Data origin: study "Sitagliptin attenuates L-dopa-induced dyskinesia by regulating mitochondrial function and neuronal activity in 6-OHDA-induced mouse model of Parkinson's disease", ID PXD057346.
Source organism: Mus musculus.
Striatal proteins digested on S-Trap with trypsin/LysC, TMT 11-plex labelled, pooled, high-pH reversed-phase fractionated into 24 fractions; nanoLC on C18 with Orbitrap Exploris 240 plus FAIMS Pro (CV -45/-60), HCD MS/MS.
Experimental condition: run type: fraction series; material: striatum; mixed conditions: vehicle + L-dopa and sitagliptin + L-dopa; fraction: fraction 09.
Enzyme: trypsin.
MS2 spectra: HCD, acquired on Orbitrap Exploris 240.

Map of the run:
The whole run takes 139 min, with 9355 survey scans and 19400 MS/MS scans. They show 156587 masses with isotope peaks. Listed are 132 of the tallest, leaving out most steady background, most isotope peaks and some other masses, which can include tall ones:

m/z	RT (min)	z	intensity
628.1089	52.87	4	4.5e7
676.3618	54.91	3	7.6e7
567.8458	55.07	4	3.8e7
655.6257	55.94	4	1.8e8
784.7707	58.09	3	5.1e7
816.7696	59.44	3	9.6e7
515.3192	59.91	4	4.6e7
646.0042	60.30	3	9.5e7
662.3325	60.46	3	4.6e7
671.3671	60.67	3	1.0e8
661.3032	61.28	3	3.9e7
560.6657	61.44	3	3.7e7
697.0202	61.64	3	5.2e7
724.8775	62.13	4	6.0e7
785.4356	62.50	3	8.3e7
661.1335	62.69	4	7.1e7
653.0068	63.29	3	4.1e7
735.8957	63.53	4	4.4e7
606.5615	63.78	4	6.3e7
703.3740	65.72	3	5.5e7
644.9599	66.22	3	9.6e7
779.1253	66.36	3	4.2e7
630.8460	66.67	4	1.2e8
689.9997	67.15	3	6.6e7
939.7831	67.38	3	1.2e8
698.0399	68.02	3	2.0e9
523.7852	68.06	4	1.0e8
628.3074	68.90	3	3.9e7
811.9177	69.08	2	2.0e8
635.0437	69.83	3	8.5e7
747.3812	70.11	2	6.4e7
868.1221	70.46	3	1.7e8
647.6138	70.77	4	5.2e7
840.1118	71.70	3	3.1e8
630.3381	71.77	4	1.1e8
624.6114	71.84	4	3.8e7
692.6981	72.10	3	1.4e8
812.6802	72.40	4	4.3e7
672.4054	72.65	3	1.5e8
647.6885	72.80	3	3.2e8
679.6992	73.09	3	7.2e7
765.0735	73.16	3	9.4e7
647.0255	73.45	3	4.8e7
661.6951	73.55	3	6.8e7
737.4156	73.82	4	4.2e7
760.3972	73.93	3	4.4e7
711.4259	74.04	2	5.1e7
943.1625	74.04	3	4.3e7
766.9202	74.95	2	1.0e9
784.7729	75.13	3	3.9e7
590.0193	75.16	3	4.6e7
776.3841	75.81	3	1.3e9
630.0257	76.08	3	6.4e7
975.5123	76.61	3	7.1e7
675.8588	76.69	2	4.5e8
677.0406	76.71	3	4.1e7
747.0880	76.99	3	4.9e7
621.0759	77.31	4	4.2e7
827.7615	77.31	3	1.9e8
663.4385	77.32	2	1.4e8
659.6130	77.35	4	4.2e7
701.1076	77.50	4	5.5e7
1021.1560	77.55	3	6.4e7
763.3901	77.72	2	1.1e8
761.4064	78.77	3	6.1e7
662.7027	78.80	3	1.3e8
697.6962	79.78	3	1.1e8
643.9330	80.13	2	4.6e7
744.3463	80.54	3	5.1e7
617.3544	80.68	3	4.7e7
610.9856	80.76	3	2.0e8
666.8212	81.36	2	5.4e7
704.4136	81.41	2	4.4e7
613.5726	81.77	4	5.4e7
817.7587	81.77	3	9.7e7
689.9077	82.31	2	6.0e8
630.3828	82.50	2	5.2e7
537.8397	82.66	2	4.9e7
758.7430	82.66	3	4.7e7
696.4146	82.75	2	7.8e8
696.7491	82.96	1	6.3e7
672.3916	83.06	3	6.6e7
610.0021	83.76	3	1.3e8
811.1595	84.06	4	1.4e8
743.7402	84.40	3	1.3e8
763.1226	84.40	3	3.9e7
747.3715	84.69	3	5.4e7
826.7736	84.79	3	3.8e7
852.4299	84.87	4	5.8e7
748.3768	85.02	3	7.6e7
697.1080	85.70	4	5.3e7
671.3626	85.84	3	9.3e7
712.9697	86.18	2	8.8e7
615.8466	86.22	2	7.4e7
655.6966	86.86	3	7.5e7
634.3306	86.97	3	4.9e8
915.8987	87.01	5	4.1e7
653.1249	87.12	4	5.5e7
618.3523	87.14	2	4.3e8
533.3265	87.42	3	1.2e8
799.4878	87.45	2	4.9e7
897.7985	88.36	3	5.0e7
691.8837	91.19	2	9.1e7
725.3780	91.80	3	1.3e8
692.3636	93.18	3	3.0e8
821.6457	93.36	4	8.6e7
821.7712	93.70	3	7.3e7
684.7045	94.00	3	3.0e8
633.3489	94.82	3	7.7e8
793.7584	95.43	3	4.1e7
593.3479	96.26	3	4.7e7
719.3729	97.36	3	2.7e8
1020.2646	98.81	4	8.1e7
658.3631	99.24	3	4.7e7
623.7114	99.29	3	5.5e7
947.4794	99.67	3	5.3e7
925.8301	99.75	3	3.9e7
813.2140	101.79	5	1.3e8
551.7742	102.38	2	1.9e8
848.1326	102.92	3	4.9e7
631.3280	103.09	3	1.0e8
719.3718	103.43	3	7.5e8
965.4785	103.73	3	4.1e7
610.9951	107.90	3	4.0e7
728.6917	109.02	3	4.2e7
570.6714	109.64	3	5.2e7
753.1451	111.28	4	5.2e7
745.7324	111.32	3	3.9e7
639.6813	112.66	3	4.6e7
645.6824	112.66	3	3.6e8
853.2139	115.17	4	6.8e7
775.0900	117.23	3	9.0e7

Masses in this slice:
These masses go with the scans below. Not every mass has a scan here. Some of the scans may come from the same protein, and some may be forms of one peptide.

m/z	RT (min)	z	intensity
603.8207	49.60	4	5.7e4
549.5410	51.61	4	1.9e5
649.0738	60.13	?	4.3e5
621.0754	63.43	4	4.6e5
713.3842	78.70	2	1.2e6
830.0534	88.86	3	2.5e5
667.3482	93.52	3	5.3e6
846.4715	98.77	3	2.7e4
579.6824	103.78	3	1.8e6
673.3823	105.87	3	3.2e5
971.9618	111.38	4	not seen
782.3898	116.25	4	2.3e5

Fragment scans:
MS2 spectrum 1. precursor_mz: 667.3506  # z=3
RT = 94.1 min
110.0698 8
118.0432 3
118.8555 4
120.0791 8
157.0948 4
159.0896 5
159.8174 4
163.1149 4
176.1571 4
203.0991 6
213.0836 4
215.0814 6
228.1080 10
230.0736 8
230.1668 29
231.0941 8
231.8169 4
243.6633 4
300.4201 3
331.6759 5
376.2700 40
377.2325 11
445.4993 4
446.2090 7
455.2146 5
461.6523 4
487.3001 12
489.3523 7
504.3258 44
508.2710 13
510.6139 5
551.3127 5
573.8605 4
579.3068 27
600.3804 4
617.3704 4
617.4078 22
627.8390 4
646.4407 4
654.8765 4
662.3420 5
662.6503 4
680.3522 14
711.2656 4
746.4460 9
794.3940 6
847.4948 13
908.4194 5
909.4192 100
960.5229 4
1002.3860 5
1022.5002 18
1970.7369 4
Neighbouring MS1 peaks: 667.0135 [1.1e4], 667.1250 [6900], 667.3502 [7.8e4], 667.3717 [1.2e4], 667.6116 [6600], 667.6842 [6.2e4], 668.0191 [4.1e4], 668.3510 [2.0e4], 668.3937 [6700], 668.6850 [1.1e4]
Call: (tmt)-FMATNDLMTELQK(tmt), 0.99
Identified fragments:
ion	m/z
y1	376.2700
y2	504.3258
y3	617.4078
y4	746.4460
y5	847.4948
b1	377.2325
b2	508.2710
b3	579.3068
b4	680.3522
b5	794.3940
b6	909.4192
b7	1022.5002
y2-NH3	487.3001
y3-NH3	600.3804
y6-H2O	960.5229
b4-H2O	662.3420
a3	551.3127
int. TE-CO	203.0991
int. TE-H2O	213.0836
int. ND	230.0736
int. TE	231.0941
Imm-F	120.0791
whole tag	230.1668

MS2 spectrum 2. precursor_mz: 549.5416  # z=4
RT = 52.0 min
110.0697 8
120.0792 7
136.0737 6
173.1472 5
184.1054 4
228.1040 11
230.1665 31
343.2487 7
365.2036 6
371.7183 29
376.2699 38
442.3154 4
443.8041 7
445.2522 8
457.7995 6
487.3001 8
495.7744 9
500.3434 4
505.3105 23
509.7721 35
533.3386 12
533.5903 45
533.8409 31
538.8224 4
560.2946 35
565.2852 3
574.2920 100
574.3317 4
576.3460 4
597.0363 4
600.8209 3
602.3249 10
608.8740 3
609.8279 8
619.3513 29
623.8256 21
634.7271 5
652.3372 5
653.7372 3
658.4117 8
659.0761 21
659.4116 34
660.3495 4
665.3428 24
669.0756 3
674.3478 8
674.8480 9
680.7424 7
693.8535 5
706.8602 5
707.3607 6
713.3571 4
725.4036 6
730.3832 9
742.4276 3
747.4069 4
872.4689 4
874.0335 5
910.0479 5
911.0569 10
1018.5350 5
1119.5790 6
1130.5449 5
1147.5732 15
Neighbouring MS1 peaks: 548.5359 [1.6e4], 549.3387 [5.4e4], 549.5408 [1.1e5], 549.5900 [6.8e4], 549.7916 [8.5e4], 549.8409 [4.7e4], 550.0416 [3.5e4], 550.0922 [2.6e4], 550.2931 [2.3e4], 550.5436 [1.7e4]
Call: (tmt)-LRQDFEEVTTQNEK(tmt), 0.99
Identified fragments:
ion	m/z
y1	376.2699
y2	505.3105
y3	619.3513
y4	747.4069
b1	343.2487
b4	742.4276
b4++	371.7183
b5++	445.2522
b6	1018.5350
b6++	509.7721
b7	1147.5732
b7++	574.2920
b8++	623.8256
b9++	674.3478
y2-H2O	487.3001
y3-NH3	602.3249
y4-NH3	730.3832
y4-H2O++	365.2036
b4-NH3	725.4036
b5-NH3	872.4689
b7-NH3	1130.5449
b7-H2O++	565.2852
b9-H2O++	665.3428
a7	1119.5790
Imm-F	120.0792
whole tag	230.1665
b9++ iso1	674.8480

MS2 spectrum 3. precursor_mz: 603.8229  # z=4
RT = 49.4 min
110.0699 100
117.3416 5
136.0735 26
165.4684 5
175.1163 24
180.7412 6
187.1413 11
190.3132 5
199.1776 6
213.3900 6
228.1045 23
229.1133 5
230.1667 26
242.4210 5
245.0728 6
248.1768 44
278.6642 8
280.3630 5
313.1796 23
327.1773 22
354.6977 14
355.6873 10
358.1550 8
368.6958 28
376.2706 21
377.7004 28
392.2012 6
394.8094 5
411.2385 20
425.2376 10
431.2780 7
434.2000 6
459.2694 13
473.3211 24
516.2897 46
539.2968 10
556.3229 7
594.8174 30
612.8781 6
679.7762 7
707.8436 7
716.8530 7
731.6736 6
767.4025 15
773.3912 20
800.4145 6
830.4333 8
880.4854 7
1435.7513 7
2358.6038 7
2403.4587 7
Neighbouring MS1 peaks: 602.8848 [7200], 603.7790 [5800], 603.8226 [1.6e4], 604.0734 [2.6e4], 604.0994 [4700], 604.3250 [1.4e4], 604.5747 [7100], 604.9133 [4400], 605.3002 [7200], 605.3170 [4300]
Call: (tmt)-QTGHTLLEDYQIVERPQR, 0.90
Identified fragments:
ion	m/z
y1	175.1163
y4	556.3229
y4++	278.6642
y9++	594.8174
y11++	716.8530
y12++	773.3912
b2	459.2694
b3	516.2897
b4++	327.1773
b5++	377.7004
y4-NH3	539.2968
y6-NH3	767.4025
y7-NH3	880.4854
y11-H2O++	707.8436
b5-H2O++	368.6958
b6-H2O++	425.2376
a2	431.2780
int. VE	229.1133
int. ED	245.0728
int. LED	358.1550
Imm-H	110.0699
Imm-Y	136.0735
whole tag	230.1667

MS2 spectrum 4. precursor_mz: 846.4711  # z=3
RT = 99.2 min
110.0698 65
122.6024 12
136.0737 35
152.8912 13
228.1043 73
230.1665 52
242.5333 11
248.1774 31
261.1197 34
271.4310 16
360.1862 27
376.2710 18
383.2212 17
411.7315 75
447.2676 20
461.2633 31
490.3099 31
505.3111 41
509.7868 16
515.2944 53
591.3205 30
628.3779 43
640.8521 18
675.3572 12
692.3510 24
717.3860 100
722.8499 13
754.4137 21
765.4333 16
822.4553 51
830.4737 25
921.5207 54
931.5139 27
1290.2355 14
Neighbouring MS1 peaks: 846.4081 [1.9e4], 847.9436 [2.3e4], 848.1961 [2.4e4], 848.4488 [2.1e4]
Call: (tmt)-GIDIHGVPYVINVTLPDEK(tmt), 0.99
Identified fragments:
ion	m/z
y1	376.2710
y2	505.3111
y4	717.3860
y5	830.4737
y6	931.5139
b3	515.2944
b4	628.3779
b5	765.4333
b5++	383.2212
b6	822.4553
b6++	411.7315
b7	921.5207
b7++	461.2633
b8++	509.7868
b9++	591.3205
b10++	640.8521
b12++	754.4137
int. PY	261.1197
int. VPY	360.1862
Imm-H	110.0698
Imm-Y	136.0737
whole tag	230.1665

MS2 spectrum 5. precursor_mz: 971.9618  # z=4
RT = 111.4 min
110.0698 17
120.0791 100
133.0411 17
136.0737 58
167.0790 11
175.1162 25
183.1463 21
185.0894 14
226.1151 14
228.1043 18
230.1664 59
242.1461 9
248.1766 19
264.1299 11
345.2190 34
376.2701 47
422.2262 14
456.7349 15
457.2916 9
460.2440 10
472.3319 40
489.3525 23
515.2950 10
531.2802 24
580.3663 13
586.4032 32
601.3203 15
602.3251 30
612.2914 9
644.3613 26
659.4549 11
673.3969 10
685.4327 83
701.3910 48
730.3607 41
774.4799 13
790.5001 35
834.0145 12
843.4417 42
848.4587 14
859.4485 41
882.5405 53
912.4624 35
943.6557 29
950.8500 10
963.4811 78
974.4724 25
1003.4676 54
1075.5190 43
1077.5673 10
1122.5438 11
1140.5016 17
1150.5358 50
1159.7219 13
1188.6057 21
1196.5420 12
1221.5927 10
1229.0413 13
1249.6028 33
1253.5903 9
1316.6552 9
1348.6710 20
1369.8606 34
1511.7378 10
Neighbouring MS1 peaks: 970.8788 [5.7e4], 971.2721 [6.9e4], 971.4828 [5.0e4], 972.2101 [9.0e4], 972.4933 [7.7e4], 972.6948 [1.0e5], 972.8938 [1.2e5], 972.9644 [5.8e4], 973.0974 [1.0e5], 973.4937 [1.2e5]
Call: (tmt)-GVESVFDIM(ox)EM(ox)EDEERNALLQLTDSQIADVAR, 0.90
Identified fragments:
ion	m/z
y1	175.1162
y3	345.2190
y4	460.2440
y5	531.2802
y6	644.3613
y8	859.4485
y9	974.4724
y10	1075.5190
y11	1188.6057
y12	1316.6552
b3	515.2950
b4	602.3251
b5	701.3910
b6	848.4587
b7	963.4811
a5	673.3969
Imm-F	120.0791
whole tag	230.1664
Probably co-isolated: (tmt)-WGQELC(cam)FVVYPQGSLEEEENGPMGQPSPLPITDK(tmt)PLK(tmt) (5+, m/z 972.29): y1 376.2701, y2 489.3525, y3 586.4032, b3 601.3203, b4 730.3607, b5 843.4417, y4 943.6557, b6 1003.4676, b7 1150.5358, y6 1159.7219, b8 1249.6028, b9 1348.6710, y8 1369.8606, b10 1511.7378

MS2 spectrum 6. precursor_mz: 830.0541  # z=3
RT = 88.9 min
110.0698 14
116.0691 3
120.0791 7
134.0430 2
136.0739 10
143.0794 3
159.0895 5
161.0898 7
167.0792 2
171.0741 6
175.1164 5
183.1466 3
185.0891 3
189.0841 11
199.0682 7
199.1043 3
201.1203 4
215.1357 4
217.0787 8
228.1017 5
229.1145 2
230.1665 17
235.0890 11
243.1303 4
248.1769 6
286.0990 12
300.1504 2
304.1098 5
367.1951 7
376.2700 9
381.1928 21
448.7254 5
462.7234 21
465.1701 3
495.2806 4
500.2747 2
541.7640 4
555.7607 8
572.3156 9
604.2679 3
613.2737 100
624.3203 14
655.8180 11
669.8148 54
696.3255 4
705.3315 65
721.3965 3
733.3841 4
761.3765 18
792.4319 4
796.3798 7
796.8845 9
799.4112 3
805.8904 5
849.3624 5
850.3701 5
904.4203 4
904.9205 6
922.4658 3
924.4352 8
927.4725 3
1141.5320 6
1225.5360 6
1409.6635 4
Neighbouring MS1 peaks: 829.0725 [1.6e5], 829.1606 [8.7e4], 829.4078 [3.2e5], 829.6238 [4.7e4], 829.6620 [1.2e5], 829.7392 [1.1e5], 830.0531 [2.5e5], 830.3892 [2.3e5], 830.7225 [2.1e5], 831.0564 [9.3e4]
Call: (tmt)-HGAEHYWDLALSESVLESTD, 0.99
Identified fragments:
ion	m/z
y1	134.0430
y2	235.0890
b3	495.2806
b4	624.3203
b5	761.3765
b5++	381.1928
b6	924.4352
b6++	462.7234
b7++	555.7607
b8	1225.5360
b8++	613.2737
b9++	669.8148
b10	1409.6635
b10++	705.3315
y2-H2O	217.0787
y3-H2O	304.1098
b8-H2O++	604.2679
b10-H2O++	696.3255
b12-H2O++	796.3798
b14-H2O++	904.4203
a5	733.3841
int. ST-CO	161.0898
int. ST-H2O	171.0741
int. ST	189.0841
int. LS	201.1203
int. LE-CO	215.1357
int. DL	229.1145
int. LE	243.1303
int. DLA	300.1504
int. YWD	465.1701
Imm-H	110.0698
Imm-Y	136.0739
Imm-W	159.0895
whole tag	230.1665
b12-H2O++ iso1	796.8845
b14-H2O++ iso1	904.9205

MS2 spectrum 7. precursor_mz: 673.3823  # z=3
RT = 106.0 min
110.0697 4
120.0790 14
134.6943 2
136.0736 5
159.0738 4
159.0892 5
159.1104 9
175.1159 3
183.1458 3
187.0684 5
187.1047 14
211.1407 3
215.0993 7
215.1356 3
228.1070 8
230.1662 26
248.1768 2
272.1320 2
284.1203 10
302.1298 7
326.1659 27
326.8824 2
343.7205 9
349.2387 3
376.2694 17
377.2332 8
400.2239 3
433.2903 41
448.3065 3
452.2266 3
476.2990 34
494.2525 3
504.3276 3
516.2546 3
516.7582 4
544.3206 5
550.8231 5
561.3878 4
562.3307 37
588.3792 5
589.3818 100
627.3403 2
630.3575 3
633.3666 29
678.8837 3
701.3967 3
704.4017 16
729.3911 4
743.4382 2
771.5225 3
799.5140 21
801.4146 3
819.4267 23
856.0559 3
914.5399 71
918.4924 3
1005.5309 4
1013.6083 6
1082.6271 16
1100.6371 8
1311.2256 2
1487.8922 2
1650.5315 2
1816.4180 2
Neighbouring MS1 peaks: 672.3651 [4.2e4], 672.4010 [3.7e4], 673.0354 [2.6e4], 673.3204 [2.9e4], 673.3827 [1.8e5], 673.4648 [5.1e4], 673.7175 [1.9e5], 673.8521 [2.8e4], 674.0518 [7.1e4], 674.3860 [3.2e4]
Call: (tmt)-FVLPLDVSVDAAEGK(tmt), 0.99
Identified fragments:
ion	m/z
y1	376.2694
y2	433.2903
y3	562.3307
y4	633.3666
y5	704.4017
y6	819.4267
y7	918.4924
y8	1005.5309
b1	377.2332
b2	476.2990
b3	589.3818
b5	799.5140
b6	914.5399
b7	1013.6083
b8	1100.6371
y3-H2O	544.3206
y6-H2O	801.4146
b8-H2O	1082.6271
a1	349.2387
a2	448.3065
a3	561.3878
a5	771.5225
int. DA-CO	159.0738
int. VS-CO	159.1104
int. LP-CO	183.1458
int. DA	187.0684
int. VS	187.1047
int. LP	211.1407
int. DV	215.0993
int. DVS-H2O	284.1203
int. DVS	302.1298
int. PLD	326.1659
Imm-F	120.0790
whole tag	230.1662

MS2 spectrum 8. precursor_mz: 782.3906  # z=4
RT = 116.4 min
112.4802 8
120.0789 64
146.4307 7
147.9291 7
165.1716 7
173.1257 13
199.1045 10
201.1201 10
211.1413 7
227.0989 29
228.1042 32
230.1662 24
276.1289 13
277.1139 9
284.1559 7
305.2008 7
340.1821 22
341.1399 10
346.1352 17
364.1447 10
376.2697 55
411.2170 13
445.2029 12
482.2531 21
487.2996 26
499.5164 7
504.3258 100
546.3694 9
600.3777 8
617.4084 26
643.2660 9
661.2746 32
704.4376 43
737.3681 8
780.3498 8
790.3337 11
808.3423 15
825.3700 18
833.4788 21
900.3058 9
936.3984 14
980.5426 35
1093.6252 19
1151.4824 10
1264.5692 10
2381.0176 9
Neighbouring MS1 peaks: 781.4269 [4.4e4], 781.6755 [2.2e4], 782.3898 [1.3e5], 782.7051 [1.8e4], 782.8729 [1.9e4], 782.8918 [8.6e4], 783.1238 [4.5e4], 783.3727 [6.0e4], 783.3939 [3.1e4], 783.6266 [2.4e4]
Call: SPLM(ox)SEFQSQISSNPELAAIFESIQK(tmt), 0.95
Identified fragments:
ion	m/z
y1	376.2697
y2	504.3258
y3	617.4084
y4	704.4376
y5	833.4788
y6	980.5426
y7	1093.6252
b4	445.2029
b6	661.2746
b7	808.3423
b8	936.3984
b10	1151.4824
b11	1264.5692
y2-NH3	487.2996
y3-NH3	600.3777
b6-H2O	643.2660
b7-H2O	790.3337
a7	780.3498
int. IS-CO	173.1257
int. PE-CO	199.1045
int. IS	201.1201
int. PL	211.1413
int. PE	227.0989
int. FQ	276.1289
int. EF	277.1139
int. PEL	340.1821
int. NPE	341.1399
int. SEF-H2O	346.1352
int. SEF	364.1447
int. PELA	411.2170
int. PELAA	482.2531
Imm-F	120.0789
whole tag	230.1662

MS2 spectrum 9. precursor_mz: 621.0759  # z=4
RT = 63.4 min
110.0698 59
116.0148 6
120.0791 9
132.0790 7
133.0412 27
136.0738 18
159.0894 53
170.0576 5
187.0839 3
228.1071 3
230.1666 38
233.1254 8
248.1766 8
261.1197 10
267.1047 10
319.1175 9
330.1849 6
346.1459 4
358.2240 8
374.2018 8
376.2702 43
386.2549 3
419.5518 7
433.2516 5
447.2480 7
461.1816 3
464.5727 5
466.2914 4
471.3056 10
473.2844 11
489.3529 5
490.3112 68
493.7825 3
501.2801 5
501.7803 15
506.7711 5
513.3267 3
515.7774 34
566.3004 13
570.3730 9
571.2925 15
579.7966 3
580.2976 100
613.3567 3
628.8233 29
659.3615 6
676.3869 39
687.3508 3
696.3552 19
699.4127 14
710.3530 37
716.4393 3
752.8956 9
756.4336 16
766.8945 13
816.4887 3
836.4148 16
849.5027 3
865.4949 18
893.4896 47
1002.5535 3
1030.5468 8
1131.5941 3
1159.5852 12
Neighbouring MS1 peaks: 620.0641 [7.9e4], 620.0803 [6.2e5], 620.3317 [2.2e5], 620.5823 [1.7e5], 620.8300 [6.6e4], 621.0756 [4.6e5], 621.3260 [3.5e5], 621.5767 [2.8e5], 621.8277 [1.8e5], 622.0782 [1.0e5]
Call: (tmt)-QLVEGHHEPYLLC(cam)WNK(tmt), 0.99
Identified fragments:
ion	m/z
y1	376.2702
y2	490.3112
y3	676.3869
y4	836.4148
b1	358.2240
b2	471.3056
b3	570.3730
b4	699.4127
b5	756.4336
b6	893.4896
b6++	447.2480
b7	1030.5468
b7++	515.7774
b8	1159.5852
b8++	580.2976
b9++	628.8233
b9+++	419.5518
b10++	710.3530
b11++	766.8945
y2-NH3	473.2844
y3-NH3	659.3615
y3-NH3++	330.1849
b7-H2O++	506.7711
b8-H2O++	571.2925
a6	865.4949
a7	1002.5535
a8	1131.5941
int. PY-CO	233.1254
int. PY	261.1197
int. HE	267.1047
int. PYL	374.2018
int. EGHH	461.1816
Imm-H	110.0698
Imm-C(cam)	133.0412
Imm-Y	136.0738
Imm-W	159.0894
whole tag	230.1666

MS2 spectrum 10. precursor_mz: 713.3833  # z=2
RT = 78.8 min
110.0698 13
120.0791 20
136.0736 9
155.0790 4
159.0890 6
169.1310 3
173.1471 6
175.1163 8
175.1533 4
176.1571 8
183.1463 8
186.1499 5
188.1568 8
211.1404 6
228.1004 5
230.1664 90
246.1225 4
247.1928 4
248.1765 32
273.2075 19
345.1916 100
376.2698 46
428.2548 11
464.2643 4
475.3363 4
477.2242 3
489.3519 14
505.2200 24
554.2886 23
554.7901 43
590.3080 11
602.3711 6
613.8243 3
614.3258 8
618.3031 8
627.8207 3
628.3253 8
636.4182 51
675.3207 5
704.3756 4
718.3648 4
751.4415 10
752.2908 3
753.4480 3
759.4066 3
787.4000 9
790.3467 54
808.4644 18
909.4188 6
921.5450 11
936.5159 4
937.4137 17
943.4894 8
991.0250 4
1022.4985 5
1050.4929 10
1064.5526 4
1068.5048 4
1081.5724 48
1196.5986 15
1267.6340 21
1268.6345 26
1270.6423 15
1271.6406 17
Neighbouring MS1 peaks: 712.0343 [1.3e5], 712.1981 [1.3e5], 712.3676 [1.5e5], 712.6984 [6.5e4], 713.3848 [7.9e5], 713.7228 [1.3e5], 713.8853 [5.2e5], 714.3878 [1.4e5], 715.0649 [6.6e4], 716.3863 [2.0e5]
Call: (tmt)-N(deam)C(cam)IGDFLK(tmt), 0.99
Identified fragments:
ion	m/z
y1	376.2698
y2	489.3519
y3	636.4182
y4	751.4415
y5	808.4644
y6	921.5450
y7	1081.5724
b1	345.1916
b2	505.2200
b3	618.3031
b4	675.3207
b5	790.3467
b6	937.4137
b7	1050.4929
y7-NH3	1064.5526
a2	477.2242
a3	590.3080
a6	909.4188
a7	1022.4985
p-H2O++	704.3756
Imm-F	120.0791
whole tag	230.1664

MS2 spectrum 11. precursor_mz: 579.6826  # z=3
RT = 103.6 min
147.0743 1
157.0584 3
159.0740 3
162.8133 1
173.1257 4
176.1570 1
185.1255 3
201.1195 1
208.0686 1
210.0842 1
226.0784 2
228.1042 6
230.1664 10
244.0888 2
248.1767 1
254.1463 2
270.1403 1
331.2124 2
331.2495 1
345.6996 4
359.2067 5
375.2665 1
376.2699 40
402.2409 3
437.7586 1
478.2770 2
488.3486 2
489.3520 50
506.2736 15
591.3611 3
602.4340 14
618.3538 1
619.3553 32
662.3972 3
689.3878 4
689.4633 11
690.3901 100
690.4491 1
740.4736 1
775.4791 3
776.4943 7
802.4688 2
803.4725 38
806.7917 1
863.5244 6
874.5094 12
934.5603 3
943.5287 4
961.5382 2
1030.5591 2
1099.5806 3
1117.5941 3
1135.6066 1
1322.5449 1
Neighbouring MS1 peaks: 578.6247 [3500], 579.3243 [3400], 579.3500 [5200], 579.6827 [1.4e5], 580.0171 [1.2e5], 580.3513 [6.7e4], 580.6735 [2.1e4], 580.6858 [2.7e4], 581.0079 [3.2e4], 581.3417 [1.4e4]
Call: (tmt)-EFLALASSSLLK(tmt), 0.99
Identified fragments:
ion	m/z
y1	376.2699
y2	489.3520
y3	602.4340
y4	689.4633
y5	776.4943
y6	863.5244
y7	934.5603
b1	359.2067
b2	506.2736
b3	619.3553
b4	690.3901
b5	803.4725
b6	874.5094
b7	961.5382
b9	1135.6066
b7-H2O	943.5287
b8-H2O	1030.5591
b9-H2O	1117.5941
a1	331.2124
a2	478.2770
a3	591.3611
a4	662.3972
a5	775.4791
int. AS	159.0740
int. SL-CO	173.1257
int. LA	185.1255
int. SL	201.1195
whole tag	230.1664

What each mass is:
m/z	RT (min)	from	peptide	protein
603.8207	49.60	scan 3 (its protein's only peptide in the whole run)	(tmt)-QTGHTLLEDYQIVERPQR	Spart (rests on one peptide)
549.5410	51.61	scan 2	(tmt)-LRQDFEEVTTQNEK(tmt)	Rnf20
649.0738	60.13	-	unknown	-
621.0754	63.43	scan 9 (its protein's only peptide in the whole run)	(tmt)-QLVEGHHEPYLLC(cam)WNK(tmt)	Rusf1 (rests on one peptide)
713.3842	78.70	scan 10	(tmt)-N(deam)C(cam)IGDFLK(tmt)	Cand1
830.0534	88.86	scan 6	(tmt)-HGAEHYWDLALSESVLESTD	Prpf3
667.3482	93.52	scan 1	(tmt)-FMATNDLMTELQK(tmt)	Cand1
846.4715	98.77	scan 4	(tmt)-GIDIHGVPYVINVTLPDEK(tmt)	Ddx1
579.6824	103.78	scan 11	(tmt)-EFLALASSSLLK(tmt)	Nckap1
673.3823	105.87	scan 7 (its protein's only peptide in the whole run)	(tmt)-FVLPLDVSVDAAEGK(tmt)	Bco2 (rests on one peptide)
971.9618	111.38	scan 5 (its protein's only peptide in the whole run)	(tmt)-GVESVFDIM(ox)EM(ox)EDEERNALLQLTDSQIADVAR	Snrnp200 (rests on one peptide)
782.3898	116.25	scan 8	SPLM(ox)SEFQSQISSNPELAAIFESIQK(tmt)	Cand1

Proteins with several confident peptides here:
- Scans 1, 8 and 10: 3 peptides of Cullin-associated NEDD8-dissociated protein 1 (Cand1, Q6ZQ38). These scans cover residues 24-36, 1006-1013 and 1192-1217 of its 1230 residues.